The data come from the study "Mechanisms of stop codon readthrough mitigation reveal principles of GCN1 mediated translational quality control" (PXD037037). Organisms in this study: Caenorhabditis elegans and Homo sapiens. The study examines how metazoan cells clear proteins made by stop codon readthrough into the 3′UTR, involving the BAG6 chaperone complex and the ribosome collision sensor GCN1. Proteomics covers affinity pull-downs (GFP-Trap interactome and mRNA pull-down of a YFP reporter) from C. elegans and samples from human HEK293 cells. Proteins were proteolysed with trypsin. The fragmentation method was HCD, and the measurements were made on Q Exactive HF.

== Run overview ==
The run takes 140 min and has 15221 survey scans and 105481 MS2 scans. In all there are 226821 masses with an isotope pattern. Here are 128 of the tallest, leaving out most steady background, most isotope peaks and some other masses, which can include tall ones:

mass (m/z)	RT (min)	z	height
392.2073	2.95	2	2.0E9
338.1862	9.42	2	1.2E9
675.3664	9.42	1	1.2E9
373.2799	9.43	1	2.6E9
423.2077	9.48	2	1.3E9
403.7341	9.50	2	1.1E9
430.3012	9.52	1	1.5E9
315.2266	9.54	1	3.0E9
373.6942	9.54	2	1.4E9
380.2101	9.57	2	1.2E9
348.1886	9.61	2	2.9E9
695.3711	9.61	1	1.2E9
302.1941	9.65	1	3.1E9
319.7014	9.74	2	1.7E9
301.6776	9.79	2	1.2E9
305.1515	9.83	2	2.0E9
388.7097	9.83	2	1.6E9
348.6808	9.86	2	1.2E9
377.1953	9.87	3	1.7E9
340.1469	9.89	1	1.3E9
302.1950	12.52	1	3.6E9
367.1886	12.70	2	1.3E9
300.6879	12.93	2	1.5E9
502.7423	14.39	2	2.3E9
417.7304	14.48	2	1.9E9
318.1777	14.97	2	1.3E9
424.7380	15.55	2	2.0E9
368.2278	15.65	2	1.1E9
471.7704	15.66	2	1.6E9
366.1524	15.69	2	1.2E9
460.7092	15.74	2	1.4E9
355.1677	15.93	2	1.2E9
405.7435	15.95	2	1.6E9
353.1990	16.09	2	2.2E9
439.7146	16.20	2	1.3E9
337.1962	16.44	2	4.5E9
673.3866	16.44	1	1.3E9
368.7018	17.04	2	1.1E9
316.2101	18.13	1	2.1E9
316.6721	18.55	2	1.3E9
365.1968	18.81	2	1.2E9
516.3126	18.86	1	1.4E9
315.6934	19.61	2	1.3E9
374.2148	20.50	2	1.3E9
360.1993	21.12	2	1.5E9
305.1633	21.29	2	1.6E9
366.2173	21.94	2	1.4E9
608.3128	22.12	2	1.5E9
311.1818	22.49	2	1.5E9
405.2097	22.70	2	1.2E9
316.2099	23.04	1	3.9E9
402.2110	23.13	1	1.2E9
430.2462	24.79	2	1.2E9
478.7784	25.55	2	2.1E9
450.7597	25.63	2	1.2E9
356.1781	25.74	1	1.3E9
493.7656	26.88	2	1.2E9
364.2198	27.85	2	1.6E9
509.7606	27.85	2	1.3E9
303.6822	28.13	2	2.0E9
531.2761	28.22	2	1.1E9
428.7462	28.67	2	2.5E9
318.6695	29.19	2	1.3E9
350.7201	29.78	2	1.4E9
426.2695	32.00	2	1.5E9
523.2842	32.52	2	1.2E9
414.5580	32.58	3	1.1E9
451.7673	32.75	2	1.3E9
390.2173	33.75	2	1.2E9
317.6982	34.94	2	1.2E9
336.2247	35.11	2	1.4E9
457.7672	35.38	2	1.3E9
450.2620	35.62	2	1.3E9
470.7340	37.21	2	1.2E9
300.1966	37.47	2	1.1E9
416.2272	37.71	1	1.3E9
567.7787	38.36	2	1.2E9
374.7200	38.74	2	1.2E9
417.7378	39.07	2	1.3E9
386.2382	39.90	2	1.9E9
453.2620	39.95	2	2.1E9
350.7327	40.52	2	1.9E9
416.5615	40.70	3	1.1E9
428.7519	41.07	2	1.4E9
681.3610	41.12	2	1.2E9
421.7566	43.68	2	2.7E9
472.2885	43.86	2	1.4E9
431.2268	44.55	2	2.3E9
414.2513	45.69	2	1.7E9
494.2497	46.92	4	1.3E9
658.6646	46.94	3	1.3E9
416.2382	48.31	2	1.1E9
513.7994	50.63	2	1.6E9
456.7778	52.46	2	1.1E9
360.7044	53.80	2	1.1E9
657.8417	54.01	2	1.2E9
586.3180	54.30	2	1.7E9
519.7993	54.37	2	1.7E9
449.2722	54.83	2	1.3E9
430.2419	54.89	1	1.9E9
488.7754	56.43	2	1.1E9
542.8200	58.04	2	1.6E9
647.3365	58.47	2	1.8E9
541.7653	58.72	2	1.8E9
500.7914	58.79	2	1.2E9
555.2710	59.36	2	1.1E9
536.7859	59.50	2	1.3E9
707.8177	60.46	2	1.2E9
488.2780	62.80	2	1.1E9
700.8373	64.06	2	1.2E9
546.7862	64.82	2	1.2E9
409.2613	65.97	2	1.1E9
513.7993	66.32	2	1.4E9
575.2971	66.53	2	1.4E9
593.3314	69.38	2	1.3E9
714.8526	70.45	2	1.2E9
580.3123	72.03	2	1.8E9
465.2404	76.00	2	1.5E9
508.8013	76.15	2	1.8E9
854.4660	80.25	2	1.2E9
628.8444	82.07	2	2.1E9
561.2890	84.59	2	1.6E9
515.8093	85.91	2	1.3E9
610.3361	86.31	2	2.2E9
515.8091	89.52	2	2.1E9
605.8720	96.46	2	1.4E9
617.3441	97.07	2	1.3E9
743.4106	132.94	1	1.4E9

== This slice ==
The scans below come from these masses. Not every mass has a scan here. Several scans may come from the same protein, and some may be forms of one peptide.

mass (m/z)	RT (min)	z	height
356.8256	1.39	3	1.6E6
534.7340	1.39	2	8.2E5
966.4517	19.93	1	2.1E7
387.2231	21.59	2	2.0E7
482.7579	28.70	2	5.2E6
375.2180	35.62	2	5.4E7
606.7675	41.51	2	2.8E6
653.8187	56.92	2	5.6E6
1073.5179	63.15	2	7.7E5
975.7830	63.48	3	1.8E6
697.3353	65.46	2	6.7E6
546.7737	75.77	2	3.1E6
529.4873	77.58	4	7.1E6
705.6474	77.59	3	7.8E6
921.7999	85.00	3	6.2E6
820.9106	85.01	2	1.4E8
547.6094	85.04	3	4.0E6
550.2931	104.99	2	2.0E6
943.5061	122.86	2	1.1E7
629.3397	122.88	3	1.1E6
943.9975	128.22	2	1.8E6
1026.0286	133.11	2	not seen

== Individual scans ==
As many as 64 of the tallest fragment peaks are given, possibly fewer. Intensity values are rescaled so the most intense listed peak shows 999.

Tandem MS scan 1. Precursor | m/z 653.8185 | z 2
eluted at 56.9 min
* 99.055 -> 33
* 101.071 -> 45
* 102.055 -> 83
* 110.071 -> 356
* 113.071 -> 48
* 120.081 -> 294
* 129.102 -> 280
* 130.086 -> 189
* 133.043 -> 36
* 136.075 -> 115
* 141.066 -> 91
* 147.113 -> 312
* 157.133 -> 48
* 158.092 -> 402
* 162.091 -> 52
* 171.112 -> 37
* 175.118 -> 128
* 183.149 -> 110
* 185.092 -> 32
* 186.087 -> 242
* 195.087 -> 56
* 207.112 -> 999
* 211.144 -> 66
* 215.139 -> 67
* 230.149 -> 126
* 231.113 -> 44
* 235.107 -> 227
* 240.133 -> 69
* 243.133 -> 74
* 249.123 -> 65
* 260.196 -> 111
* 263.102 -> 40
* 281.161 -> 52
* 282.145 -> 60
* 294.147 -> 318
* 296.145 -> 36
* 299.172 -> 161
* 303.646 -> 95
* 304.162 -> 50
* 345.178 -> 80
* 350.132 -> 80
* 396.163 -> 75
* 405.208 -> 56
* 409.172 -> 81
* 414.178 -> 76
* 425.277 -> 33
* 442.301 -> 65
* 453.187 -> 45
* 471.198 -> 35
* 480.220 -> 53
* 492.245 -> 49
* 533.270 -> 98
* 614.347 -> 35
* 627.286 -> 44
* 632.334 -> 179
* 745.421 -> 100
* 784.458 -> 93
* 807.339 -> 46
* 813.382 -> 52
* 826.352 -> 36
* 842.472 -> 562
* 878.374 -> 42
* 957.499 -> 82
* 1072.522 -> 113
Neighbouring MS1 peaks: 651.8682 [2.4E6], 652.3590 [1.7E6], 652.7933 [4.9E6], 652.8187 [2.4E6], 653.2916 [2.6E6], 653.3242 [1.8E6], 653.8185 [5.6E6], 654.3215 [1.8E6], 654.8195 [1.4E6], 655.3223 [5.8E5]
Ions assigned:
175.118 → y1 +R
304.162 → y2 +E
405.208 → y3 +T
533.270 → y4 +Q
632.334 → y5 +V
745.421 → y6 +I
842.472 → y7 +P
957.499 → y8 +D
1072.522 → y9 +D
235.107 → b2 +SF
350.132 → b3 +D
158.092 → y1-NH3
207.112 → a2
183.149 → PI-CO internal
211.144 → PI internal
263.102 → FD internal
101.071 → imm(Q)
102.055 → imm(E)
120.081 → imm(F)
Proposed peptide: SFDDPIVQTER - firm, 99%

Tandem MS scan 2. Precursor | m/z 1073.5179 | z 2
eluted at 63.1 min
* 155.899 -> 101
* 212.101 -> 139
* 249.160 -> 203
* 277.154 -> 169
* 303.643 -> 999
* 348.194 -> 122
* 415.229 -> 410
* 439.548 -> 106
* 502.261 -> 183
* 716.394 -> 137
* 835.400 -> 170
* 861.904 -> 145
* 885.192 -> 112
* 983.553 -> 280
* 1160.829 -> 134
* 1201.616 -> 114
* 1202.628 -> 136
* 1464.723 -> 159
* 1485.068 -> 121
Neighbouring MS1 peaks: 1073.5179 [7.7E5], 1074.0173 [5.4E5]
Ions assigned:
415.229 → y4
502.261 → y5 +S
716.394 → y7 +TL
983.553 → y10 +PAV
1201.616 → y12 +SM
835.400 → y16(2+)
277.154 → b2 +YI
348.194 → b3 +A
249.160 → a2
212.101 → PN internal
1202.628 → y12 M+1
Proposed peptide: YIAEPSM[Oxidation]HSMPAVTLSPNGK - fair, 80%; or YIAEPSMHSM[Oxidation]PAVTLSPNGK - speculative, 10%
Too few site-determining ions to place the modification firmly.

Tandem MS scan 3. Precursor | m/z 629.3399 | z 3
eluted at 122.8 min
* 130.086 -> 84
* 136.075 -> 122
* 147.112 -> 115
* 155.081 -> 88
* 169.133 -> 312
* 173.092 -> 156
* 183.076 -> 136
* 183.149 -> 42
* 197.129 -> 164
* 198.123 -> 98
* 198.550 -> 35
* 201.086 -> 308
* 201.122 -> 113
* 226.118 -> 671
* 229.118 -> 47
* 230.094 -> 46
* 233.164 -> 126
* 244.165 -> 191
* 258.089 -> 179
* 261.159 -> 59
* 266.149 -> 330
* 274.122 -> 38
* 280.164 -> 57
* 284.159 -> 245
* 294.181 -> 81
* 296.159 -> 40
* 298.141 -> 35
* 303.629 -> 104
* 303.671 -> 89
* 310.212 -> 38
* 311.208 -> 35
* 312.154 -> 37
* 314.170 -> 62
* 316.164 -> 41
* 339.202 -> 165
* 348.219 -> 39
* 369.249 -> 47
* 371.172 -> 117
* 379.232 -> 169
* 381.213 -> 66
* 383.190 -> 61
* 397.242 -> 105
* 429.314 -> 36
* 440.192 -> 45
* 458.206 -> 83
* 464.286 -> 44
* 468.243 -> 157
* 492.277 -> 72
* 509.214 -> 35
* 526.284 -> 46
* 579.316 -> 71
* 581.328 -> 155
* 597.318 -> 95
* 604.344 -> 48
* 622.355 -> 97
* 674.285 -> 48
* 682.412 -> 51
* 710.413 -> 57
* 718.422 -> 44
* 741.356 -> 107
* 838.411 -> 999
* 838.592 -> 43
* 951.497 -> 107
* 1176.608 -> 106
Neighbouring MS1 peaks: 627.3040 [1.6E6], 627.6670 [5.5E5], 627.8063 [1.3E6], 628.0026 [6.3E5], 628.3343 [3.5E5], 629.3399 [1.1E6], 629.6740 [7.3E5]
Ions assigned:
147.112 → y1 +K
294.181 → y2 +F
381.213 → y3 +S
468.243 → y4 +S
581.328 → y5 +L
741.356 → y6 +C[Carbamidomethyl]
838.411 → y7 +P
951.497 → y8 +I
1176.608 → y10 +PQ
201.086 → b2 +EA
314.170 → b3 +L
597.318 → b6 +PVS
710.413 → b7 +L
130.086 → y1-NH3
183.076 → b2-H2O
296.159 → b3-H2O
492.277 → b5-H2O
579.316 → b6-H2O
173.092 → a2
682.412 → a7
266.149 → PVS-H2O internal
284.159 → PVS internal
310.212 → LPV internal
339.202 → LPQ internal
371.172 → IPC[Carbamidomethyl] internal
397.242 → LPVS internal
458.206 → PC[Carbamidomethyl]LS internal
622.355 → PVSLPQ internal
Proposed peptide: EALPVSLPQIPC[Carbamidomethyl]LSSFK - firm, 99%

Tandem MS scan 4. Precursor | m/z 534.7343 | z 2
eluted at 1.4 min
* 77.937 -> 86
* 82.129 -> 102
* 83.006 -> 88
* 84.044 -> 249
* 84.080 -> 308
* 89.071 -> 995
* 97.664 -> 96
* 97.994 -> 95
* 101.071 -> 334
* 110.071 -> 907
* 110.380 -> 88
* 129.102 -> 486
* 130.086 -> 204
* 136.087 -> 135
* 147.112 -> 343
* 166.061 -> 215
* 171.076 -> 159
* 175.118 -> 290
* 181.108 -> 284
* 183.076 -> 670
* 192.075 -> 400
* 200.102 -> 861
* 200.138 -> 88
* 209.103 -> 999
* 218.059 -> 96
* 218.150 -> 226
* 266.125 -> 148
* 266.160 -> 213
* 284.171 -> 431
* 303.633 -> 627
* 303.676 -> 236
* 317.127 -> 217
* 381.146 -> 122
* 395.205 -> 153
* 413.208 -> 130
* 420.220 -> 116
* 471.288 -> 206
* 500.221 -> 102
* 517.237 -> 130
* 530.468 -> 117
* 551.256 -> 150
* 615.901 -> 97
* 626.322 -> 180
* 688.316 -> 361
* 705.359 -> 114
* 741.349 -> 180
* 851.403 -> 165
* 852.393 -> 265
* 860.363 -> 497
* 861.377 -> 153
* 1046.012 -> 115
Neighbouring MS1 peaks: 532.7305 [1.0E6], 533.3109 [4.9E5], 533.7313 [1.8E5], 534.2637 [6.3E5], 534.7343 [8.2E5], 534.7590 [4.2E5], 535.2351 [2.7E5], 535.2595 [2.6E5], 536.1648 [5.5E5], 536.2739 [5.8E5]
Ions assigned:
175.118 → y1 +R
420.220 → y4 +ASS
551.256 → y5 +M
688.316 → y6 +H
860.363 → y8 +GD
209.103 → b2 +AH
266.125 → b3 +G
381.146 → b4 +D
181.108 → a2
110.071 → imm(H)
Proposed peptide: AHGDHMASSR - firm, 99%

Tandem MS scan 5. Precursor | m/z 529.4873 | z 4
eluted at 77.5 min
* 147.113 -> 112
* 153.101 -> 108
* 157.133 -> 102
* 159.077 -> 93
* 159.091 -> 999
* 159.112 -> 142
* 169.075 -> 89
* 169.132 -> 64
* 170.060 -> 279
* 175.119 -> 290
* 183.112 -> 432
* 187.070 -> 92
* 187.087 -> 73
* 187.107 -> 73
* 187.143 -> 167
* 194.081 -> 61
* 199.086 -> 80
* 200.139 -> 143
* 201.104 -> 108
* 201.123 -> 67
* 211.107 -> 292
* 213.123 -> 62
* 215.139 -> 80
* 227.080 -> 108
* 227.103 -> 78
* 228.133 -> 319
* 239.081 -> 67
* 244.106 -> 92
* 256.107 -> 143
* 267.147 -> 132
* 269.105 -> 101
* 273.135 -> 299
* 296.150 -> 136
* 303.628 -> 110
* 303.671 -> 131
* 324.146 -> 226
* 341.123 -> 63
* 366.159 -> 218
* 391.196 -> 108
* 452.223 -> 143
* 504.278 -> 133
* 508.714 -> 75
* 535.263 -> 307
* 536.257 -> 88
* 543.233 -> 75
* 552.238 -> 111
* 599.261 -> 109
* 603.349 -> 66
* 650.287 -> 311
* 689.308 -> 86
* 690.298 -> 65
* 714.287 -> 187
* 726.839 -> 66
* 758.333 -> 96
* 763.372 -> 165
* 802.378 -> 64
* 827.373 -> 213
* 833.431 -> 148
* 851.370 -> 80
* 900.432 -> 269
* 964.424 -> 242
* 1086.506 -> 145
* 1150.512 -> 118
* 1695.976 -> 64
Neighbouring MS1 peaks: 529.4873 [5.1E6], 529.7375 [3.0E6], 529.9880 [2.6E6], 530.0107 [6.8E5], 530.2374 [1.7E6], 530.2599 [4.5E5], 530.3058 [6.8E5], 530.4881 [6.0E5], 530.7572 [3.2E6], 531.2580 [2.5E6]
Ions assigned:
175.119 → y1 +R
452.223 → y3 +YN
599.261 → y4 +M[Oxidation]
714.287 → y5 +D
827.373 → y6 +L
964.424 → y7 +H
1150.512 → y8 +W
758.333 → y11(2+) +PMH
851.370 → y13(2+) +GE
228.133 → b2 +LN
535.263 → y4-CH4SO
650.287 → y5-CH4SO
763.372 → y6-CH4SO
900.432 → y7-CH4SO
1086.506 → y8-CH4SO
211.107 → b2-NH3
200.139 → a2
366.159 → PMH internal
552.238 → PMHW internal
802.378 → PMHWHL internal
159.091 → imm(W)
Proposed peptide: LNWGEPMHWHLDM[Oxidation]YNR - firm, 99%

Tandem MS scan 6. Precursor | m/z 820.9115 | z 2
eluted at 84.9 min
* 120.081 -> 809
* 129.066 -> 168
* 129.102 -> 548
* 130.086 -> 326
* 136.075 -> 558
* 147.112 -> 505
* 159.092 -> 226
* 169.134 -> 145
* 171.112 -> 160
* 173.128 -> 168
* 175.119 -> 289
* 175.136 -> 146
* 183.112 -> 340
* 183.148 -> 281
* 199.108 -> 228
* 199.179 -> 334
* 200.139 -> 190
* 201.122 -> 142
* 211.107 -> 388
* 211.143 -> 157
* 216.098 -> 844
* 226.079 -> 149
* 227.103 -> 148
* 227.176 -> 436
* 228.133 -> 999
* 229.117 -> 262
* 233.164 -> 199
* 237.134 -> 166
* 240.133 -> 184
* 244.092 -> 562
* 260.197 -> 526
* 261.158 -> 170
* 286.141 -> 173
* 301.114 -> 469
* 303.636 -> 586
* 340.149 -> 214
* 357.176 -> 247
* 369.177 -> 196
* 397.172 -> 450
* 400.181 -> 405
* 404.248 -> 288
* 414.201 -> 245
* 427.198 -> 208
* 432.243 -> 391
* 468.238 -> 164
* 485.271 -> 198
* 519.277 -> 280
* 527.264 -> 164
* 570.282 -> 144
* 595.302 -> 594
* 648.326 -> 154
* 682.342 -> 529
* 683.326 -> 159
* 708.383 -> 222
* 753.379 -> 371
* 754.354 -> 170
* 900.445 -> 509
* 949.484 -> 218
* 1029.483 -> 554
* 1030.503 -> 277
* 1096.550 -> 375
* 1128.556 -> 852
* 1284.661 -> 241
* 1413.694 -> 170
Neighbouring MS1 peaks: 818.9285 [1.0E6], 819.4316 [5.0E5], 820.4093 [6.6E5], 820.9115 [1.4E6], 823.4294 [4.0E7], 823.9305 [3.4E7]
Ions assigned:
147.112 → y1 +K
260.197 → y2 +L
432.243 → y4 +GD
595.302 → y5 +Y
682.342 → y6 +S
753.379 → y7 +A
900.445 → y8 +F
1029.483 → y9 +E
1128.556 → y10 +V
1284.661 → y12 +GV
1413.694 → y13 +E
228.133 → b2 +LN
357.176 → b3 +E
414.201 → b4 +G
129.102 → y1-H2O
130.086 → y1-NH3
211.107 → b2-NH3
340.149 → b3-NH3
397.172 → b4-NH3
200.139 → a2
201.122 → VE-CO internal
216.098 → NE-CO internal
229.117 → VE internal
244.092 → NE internal
286.141 → EGV internal
301.114 → NEG internal
400.181 → NEGV internal
120.081 → imm(F)
136.075 → imm(Y)
Proposed peptide: LNEGVVEFASYGDLK - firm, 99%

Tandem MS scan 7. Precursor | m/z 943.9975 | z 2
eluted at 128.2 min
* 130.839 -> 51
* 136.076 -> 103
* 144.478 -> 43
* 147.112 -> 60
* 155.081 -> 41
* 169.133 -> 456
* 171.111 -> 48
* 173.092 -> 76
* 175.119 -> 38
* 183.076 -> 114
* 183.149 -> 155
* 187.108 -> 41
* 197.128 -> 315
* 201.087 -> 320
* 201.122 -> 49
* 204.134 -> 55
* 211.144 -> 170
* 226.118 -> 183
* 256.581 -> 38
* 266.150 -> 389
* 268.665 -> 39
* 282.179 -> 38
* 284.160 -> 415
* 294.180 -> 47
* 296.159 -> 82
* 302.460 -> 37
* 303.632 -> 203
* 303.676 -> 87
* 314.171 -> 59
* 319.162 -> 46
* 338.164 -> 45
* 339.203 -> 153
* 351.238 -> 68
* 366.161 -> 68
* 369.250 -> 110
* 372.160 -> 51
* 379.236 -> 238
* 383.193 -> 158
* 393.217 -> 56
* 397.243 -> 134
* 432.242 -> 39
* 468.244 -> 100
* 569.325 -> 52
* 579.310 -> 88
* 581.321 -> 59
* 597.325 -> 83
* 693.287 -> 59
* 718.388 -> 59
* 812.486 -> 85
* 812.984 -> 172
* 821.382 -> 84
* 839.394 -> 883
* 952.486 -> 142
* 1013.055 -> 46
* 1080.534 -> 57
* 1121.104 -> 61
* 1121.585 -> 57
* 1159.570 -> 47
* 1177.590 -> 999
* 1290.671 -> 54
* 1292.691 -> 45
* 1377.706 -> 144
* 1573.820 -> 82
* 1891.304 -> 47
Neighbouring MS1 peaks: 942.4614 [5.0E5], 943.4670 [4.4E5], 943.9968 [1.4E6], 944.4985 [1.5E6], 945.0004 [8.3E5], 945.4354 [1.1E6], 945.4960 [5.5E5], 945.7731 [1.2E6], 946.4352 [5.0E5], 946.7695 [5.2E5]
Ions assigned: no assignments
Proposed peptide: no peptide assigned

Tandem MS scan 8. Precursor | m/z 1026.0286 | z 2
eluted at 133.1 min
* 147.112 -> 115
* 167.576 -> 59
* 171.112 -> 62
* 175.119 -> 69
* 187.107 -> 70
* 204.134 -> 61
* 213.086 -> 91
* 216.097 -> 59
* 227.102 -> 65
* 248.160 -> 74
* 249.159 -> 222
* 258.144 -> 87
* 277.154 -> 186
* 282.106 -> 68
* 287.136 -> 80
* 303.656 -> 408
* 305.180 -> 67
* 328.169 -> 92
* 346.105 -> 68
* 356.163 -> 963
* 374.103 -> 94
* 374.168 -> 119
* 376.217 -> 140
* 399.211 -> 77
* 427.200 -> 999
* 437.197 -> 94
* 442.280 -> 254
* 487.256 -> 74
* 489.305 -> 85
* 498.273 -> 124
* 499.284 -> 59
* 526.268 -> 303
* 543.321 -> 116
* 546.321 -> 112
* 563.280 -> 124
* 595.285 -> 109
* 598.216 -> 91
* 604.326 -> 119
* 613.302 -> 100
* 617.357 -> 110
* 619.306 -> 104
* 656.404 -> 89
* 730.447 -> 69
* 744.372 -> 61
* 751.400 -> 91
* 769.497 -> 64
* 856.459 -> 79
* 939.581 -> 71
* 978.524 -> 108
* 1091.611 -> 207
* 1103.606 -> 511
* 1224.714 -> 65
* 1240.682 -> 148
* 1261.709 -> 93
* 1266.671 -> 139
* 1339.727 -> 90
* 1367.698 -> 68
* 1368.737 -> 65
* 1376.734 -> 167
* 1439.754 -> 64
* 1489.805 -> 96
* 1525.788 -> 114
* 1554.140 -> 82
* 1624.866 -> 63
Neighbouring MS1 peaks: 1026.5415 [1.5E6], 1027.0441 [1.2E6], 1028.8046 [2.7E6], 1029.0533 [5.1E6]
Ions assigned:
147.112 → y1 +K
248.160 → y2 +T
546.321 → y5 +NAL
617.357 → y6 +A
730.447 → y7 +L
1103.606 → y10 +PEF
1266.671 → y11 +Y
1525.788 → y14 +SAT
1624.866 → y15 +V
356.163 → b3 +[Gln->pyro-Glu]-QML
427.200 → b4 +A
526.268 → b5 +V
613.302 → b6 +S
595.285 → b6-H2O
328.169 → a3
498.273 → a5
171.112 → AV internal
187.107 → VS internal
227.102 → PE internal
258.144 → AVS internal
374.168 → PEF internal
487.256 → PEFL internal
Proposed peptide: [Gln->pyro-Glu]-QMLAVSATYPEFLANALTK - firm, 99%
Further peaks fit a co-eluting peptide: YLASGAIDGIINIFDIATGK (2+, m/z 1026.55): y2 204.134, b2 277.154, y3 305.180, y4 376.217, y5 489.305, b6 563.280, y6 604.326, y7 751.400, y9 978.524, y10 1091.611, y12 1261.709, y13 1376.734

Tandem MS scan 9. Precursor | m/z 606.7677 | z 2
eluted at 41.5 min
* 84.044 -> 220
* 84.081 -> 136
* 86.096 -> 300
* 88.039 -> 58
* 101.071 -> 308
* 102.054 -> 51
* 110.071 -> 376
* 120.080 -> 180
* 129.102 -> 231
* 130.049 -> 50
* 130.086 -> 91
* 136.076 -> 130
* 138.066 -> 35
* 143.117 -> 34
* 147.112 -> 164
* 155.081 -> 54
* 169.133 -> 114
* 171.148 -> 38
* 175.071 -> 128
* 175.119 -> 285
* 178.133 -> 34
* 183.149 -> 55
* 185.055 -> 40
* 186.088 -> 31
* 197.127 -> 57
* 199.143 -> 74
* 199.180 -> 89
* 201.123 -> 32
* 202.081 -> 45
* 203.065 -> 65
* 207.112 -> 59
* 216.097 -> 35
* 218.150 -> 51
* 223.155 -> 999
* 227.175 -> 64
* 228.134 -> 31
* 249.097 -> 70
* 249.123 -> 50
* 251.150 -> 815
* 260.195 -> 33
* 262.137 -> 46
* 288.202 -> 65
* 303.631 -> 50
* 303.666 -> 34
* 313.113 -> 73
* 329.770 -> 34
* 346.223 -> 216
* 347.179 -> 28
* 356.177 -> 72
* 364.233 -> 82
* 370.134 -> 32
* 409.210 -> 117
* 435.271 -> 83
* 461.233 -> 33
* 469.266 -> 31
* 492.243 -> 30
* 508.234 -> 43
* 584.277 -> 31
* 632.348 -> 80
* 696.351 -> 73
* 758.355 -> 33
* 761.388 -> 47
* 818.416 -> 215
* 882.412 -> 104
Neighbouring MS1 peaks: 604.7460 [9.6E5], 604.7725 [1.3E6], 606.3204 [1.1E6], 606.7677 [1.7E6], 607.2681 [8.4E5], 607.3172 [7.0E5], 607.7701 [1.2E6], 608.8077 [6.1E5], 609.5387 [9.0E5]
Ions assigned:
175.119 → y1 +R
288.202 → y2 +L
435.271 → y3 +F
696.351 → y5 +NM[Oxidation]
882.412 → y7 +GE
203.065 → b2 +DS
632.348 → y5-CH4SO
761.388 → y6-CH4SO
818.416 → y7-CH4SO
185.055 → b2-H2O
313.113 → b3-H2O
370.134 → b4-H2O
88.039 → a1
175.071 → a2
84.044 → imm(E-H2O)
86.096 → imm(L/I)
101.071 → imm(Q)
102.054 → imm(E)
120.080 → imm(F)
Proposed peptide: DSQGENM[Oxidation]FLR - firm, 99%

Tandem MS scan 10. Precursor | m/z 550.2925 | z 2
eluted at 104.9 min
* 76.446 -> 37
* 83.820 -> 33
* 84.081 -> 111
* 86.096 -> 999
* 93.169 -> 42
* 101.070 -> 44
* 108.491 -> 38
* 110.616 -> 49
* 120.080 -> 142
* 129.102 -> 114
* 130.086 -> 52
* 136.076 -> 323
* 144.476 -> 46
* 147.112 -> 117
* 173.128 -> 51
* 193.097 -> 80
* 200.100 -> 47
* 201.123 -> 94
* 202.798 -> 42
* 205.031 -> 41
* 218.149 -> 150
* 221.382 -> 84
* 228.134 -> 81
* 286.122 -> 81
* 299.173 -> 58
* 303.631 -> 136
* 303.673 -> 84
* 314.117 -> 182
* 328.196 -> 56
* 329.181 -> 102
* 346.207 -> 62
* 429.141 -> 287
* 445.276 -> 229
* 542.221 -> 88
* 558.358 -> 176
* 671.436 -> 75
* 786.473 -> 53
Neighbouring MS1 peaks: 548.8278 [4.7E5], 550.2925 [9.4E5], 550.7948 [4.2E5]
Ions assigned:
147.112 → y1 +K
218.149 → y2 +A
346.207 → y3 +Q
445.276 → y4 +V
558.358 → y5 +I
671.436 → y6 +L
786.473 → y7 +D
314.117 → b3 +C[Pyro-carbamidomethyl]GL
429.141 → b4 +D
542.221 → b5 +L
129.102 → y1-H2O
130.086 → y1-NH3
201.123 → y2-NH3
328.196 → y3-H2O
329.181 → y3-NH3
286.122 → a3
200.100 → QA internal
228.134 → VQ internal
299.173 → VQA internal
84.081 → imm(K-NH3)
86.096 → imm(L/I)
101.070 → imm(Q)
Proposed peptide: C[Pyro-carbamidomethyl]GLDLIVQAK - fair, 70%; or anything else - speculative, 30%

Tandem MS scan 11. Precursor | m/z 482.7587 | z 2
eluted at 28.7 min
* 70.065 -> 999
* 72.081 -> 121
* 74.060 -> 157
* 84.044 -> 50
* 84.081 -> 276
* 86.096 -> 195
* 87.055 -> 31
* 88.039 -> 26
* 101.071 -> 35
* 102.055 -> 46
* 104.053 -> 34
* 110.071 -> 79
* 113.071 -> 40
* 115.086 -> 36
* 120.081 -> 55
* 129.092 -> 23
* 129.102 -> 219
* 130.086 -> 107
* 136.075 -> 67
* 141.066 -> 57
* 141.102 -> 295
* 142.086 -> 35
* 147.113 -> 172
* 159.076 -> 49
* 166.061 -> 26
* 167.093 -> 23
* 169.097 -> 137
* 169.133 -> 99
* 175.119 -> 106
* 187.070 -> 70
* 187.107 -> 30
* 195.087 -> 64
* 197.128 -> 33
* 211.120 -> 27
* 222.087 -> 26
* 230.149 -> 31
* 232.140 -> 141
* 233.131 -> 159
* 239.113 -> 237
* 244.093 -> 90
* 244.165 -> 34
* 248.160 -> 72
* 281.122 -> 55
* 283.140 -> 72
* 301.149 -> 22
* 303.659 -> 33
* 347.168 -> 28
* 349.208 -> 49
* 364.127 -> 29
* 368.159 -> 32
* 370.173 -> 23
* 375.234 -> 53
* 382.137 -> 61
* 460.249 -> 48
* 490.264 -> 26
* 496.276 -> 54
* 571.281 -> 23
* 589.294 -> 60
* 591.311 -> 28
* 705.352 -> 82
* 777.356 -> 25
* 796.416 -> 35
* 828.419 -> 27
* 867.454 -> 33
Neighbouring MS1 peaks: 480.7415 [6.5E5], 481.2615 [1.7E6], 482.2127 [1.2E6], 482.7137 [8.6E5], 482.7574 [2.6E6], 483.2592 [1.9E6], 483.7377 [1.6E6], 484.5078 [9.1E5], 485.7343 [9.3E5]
Ions assigned:
147.113 → y1 +K
248.160 → y2 +T
349.208 → y3 +T
496.276 → y4 +F
796.416 → y7 +NSV
867.454 → y8 +A
169.097 → b2 +PA
283.140 → b3 +N
370.173 → b4 +S
129.102 → y1-H2O
130.086 → y1-NH3
230.149 → y2-H2O
141.102 → a2
187.107 → SV internal
301.149 → NSV internal
70.065 → imm(P)
72.081 → imm(V)
74.060 → imm(T)
84.081 → imm(K-NH3)
87.055 → imm(N)
120.081 → imm(F)
Proposed peptide: PANSVFTTK - good, 90%
Further peaks fit a co-eluting peptide: M[Oxidation]INTDLSR (2+, m/z 483.24): y1 175.119, y3 375.234, y4 490.264, y5 591.311, y6 705.352

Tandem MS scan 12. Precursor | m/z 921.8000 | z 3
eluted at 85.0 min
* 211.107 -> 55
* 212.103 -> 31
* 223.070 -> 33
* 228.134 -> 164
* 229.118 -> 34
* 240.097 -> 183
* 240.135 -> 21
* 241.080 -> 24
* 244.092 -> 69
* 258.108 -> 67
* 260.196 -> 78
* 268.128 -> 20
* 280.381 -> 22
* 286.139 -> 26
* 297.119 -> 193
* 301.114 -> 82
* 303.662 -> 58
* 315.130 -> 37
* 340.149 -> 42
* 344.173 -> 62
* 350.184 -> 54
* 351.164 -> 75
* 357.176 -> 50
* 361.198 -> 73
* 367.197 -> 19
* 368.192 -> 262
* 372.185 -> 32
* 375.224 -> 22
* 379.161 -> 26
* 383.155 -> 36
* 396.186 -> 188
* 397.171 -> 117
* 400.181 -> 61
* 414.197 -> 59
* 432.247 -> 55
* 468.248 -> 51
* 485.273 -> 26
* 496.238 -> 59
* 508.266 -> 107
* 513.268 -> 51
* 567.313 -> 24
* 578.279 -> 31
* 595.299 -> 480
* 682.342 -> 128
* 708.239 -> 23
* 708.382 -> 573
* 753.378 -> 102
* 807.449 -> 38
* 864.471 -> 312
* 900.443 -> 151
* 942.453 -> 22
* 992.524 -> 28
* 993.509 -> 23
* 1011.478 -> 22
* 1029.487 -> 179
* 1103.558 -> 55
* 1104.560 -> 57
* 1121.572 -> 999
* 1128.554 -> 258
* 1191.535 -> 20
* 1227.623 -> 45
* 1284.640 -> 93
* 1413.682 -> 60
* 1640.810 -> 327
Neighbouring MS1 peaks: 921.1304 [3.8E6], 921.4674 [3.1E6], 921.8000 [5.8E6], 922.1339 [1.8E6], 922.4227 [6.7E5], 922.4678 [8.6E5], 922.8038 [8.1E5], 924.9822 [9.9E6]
Compared with scan 6, this peptide measures about 1122.57 Da heavier. Recurring here: that scan's y5, y6, y7, y8, y9, y10, y12 and y13.
Ions assigned:
260.196 → y2 +LK
375.224 → y3 +D
432.247 → y4 +G
595.299 → y5 +Y
682.342 → y6 +S
753.378 → y7 +A
900.443 → y8 +F
1029.487 → y9 +E
1128.554 → y10 +V
1227.623 → y11 +V
1284.640 → y12 +G
1413.682 → y13 +E
1640.810 → y15 +LN
578.279 → y5-NH3
368.192 → y7-H2O(2+)
1011.478 → y9-H2O
258.108 → ADA internal
268.128 → EGV-H2O internal
286.139 → EGV internal
301.114 → NEG internal
357.176 → LNE internal
379.161 → ASYG internal
400.181 → NEGV internal
414.197 → LNEG internal
485.273 → KLNE internal
Proposed peptide: VTFADAHRPKLNEGVVEFASYGDLK - good, 90%

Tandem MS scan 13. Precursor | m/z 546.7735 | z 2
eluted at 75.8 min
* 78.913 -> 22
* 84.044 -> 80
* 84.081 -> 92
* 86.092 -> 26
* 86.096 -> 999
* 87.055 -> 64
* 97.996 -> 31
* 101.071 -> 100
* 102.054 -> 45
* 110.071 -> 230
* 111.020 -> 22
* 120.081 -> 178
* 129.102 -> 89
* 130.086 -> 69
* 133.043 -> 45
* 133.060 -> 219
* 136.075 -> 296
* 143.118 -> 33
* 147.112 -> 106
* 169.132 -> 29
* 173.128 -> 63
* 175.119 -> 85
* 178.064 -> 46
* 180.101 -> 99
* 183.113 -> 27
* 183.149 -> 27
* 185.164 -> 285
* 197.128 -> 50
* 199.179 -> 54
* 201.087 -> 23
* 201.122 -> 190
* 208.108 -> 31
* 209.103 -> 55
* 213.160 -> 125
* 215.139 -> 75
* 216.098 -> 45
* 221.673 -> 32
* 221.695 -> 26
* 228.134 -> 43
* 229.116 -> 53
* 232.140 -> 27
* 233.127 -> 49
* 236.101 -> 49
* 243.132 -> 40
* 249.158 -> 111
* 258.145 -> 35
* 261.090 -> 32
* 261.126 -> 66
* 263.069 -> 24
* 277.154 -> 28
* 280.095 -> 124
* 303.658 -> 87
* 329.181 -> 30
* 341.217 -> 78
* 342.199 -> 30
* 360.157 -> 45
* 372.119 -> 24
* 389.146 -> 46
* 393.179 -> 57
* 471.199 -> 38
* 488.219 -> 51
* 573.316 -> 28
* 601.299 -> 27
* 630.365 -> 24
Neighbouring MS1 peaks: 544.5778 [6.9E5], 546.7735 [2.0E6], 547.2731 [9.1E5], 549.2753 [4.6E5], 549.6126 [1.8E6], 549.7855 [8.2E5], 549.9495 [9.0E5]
Ions assigned:
133.060 → y1 +N
280.095 → y2 +M[Oxidation]
393.179 → y3 +L
213.160 → b2 +LV
341.217 → b3 +Q
601.299 → b5 +ME
216.098 → y2-CH4SO
263.069 → y2-NH3
329.181 → y3-CH4SO
185.164 → a2
342.199 → EVL internal
360.157 → MEV internal
389.146 → QME internal
488.219 → VQME internal
84.044 → imm(E-H2O)
86.096 → imm(L/I)
87.055 → imm(N)
101.071 → imm(Q)
102.054 → imm(E)
Proposed peptide: LVQMEVLM[Oxidation]N - firm, 99%

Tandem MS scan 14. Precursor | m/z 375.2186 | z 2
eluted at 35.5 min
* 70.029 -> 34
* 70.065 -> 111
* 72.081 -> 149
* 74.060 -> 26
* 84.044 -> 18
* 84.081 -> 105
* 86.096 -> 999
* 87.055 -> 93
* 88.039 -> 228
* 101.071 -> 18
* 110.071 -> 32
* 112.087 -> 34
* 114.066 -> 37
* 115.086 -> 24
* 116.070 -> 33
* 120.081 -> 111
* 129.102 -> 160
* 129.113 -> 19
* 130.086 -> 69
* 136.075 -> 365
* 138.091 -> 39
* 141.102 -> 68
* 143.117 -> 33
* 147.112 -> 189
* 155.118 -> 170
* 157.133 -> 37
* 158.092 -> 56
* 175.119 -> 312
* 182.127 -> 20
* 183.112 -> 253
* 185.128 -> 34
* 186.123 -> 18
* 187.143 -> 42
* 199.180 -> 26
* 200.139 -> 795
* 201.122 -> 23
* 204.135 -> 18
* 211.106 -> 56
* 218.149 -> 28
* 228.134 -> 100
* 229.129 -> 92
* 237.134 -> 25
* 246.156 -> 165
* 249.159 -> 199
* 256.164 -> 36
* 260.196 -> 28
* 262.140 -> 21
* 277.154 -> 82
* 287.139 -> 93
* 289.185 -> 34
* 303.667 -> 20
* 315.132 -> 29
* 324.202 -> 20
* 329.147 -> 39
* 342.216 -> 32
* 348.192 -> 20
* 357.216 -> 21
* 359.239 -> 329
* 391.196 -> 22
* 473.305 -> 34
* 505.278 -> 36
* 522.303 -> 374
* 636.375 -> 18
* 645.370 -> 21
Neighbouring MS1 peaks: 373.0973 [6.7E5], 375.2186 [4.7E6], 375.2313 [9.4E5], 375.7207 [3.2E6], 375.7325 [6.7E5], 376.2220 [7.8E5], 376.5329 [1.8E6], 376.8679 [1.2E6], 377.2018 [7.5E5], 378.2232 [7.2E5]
Ions assigned:
175.119 → y1 +R
246.156 → y2 +A
357.216 → b4
158.092 → y1-NH3
229.129 → y2-NH3
645.370 → y6-NH3
72.081 → imm(V)
86.096 → imm(L/I)
112.087 → imm(R-NH3)
120.081 → imm(F)
129.113 → imm(R)
Proposed peptide: SVGLFAR - speculative, 25%; or AALTFAR - speculative, 10%; or anything else - fair, 65%
The fragments do not clearly separate these candidates.

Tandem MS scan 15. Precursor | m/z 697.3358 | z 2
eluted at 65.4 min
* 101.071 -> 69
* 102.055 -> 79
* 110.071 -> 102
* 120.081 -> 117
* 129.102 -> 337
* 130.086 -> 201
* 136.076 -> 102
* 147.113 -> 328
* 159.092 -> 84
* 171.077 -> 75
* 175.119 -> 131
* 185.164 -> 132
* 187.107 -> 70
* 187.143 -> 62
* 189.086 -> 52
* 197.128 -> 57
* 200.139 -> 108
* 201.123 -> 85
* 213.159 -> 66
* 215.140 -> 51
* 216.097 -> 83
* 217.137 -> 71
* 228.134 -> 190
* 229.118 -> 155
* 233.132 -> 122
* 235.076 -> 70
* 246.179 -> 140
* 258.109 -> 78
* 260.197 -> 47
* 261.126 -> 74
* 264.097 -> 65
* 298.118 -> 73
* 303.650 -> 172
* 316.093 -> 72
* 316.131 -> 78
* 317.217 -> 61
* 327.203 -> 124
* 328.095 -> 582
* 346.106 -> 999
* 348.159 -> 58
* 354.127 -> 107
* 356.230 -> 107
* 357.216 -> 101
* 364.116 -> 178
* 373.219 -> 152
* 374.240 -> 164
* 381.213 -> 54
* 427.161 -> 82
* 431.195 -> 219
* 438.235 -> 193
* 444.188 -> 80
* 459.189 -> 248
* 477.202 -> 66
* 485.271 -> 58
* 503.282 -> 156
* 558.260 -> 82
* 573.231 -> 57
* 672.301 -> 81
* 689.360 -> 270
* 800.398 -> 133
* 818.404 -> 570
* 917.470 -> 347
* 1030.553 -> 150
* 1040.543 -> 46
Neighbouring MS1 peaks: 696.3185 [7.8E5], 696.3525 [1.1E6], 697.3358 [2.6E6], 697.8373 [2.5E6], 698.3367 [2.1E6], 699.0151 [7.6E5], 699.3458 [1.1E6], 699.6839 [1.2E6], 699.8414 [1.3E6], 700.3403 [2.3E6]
Ions assigned:
147.113 → y1 +K
246.179 → y2 +V
374.240 → y3 +Q
503.282 → y4 +E
689.360 → y5 +W
818.404 → y6 +E
917.470 → y7 +V
1030.553 → y8 +L
364.116 → b3 +ESM[Oxidation]
477.202 → b4 +L
129.102 → y1-H2O
130.086 → y1-NH3
356.230 → y3-H2O
357.216 → y3-NH3
485.271 → y4-H2O
800.398 → y6-H2O
346.106 → b3-H2O
459.189 → b4-H2O
558.260 → b5-H2O
102.055 → a1
189.086 → a2
185.164 → LV-CO internal
200.139 → QV-CO internal
201.123 → VE-CO internal
213.159 → LV internal
228.134 → QV internal
229.118 → VE internal
233.132 → M[Oxidation]L-CO internal
235.076 → SM[Oxidation] internal
258.109 → EQ internal
261.126 → M[Oxidation]L internal
298.118 → EW-H2O internal
316.131 → EW internal
348.159 → SM[Oxidation]L internal
444.188 → WEQ internal
573.231 → EWEQ internal
101.071 → imm(Q)
159.092 → imm(W)
Proposed peptide: ESM[Oxidation]LVEWEQVK - firm, 99%

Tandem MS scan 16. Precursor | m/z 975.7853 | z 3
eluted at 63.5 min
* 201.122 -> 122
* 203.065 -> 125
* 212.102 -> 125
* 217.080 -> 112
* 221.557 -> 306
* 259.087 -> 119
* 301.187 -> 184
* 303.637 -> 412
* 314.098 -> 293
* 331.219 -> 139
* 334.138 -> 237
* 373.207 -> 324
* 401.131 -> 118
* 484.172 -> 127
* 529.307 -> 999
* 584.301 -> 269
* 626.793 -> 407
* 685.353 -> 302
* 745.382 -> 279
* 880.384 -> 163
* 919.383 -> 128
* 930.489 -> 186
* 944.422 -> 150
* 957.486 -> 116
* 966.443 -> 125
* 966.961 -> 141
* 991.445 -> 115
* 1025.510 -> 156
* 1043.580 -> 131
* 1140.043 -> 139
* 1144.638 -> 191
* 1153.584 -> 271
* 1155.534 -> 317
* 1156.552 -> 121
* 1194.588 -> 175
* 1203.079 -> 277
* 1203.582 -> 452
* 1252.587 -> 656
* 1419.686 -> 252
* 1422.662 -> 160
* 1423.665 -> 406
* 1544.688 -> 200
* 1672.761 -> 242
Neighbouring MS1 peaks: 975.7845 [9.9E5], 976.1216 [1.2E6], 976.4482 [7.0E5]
Ions assigned:
373.207 → y3 +PEK
584.301 → y5 +PN
685.353 → y6 +T
944.422 → y9 +GSD
1155.534 → y11 +PN
1252.587 → y12 +P
626.793 → y12(2+)
1203.079 → y22(2+)
203.065 → b2 +DS
1544.688 → b14
1672.761 → b15 +Q
314.098 → b3-H2O
401.131 → b4-H2O
1203.582 → y22(2+) M+1
Proposed peptide: DSESTPVDDRISLEQPPNGSDTPNPEK via the M+1 peak - good, 90%

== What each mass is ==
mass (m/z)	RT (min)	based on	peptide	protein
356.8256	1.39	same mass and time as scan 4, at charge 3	AHGDHMASSR	DDX20
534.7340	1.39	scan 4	AHGDHMASSR	DDX20
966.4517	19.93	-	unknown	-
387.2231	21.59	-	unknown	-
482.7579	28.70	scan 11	PANSVFTTK	ZC3HAV1
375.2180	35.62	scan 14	SVGLFAR (only a guess)	lin-40, if the peptide is right
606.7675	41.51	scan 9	DSQGENM[Oxidation]FLR	NUP93
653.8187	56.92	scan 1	SFDDPIVQTER	HSPA4L
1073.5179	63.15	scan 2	YIAEPSM[Oxidation]HSMPAVTLSPNGK (site uncertain)	CDC40
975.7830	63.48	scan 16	DSESTPVDDRISLEQPPNGSDTPNPEK via the M+1 peak	DDX20
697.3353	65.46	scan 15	ESM[Oxidation]LVEWEQVK	NUP93
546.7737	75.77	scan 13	LVQMEVLM[Oxidation]N	NUP93
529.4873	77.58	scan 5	LNWGEPMHWHLDM[Oxidation]YNR	NDUFB8
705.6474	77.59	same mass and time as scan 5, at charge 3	LNWGEPMHWHLDM[Oxidation]YNR	NDUFB8
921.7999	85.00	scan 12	VTFADAHRPKLNEGVVEFASYGDLK	SRSF5
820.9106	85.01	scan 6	LNEGVVEFASYGDLK	SRSF5
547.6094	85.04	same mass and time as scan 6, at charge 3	LNEGVVEFASYGDLK	SRSF5
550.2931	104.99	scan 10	C[Pyro-carbamidomethyl]GLDLIVQAK (uncertain)	DDX20, if the peptide is right
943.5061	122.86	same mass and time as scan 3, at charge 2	EALPVSLPQIPC[Carbamidomethyl]LSSFK	DDX20
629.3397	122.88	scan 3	EALPVSLPQIPC[Carbamidomethyl]LSSFK	DDX20
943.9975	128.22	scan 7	unknown	-
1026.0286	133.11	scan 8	[Gln->pyro-Glu]-QMLAVSATYPEFLANALTK	DDX20

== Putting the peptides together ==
- Scans 3, 4, 8 and 16: 4 peptides of Probable ATP-dependent RNA helicase DDX20 (DDX20, Q9UHI6, Homo sapiens). These scans cover residues 238-256, 488-497, 566-582 and 684-710 of its 824 residues. Scan 10 may belong here too.
- Scans 6 and 12: 2 peptides of Serine/arginine-rich splicing factor 5 (SRSF5, Q13243, Homo sapiens). These scans cover residues 134-158 of its 272 residues.
- Scans 9, 13 and 15: 3 peptides of Nuclear pore complex protein Nup93 (NUP93, Q8N1F7, Homo sapiens). These scans cover residues 131-141, 559-568 and 811-819 of its 819 residues.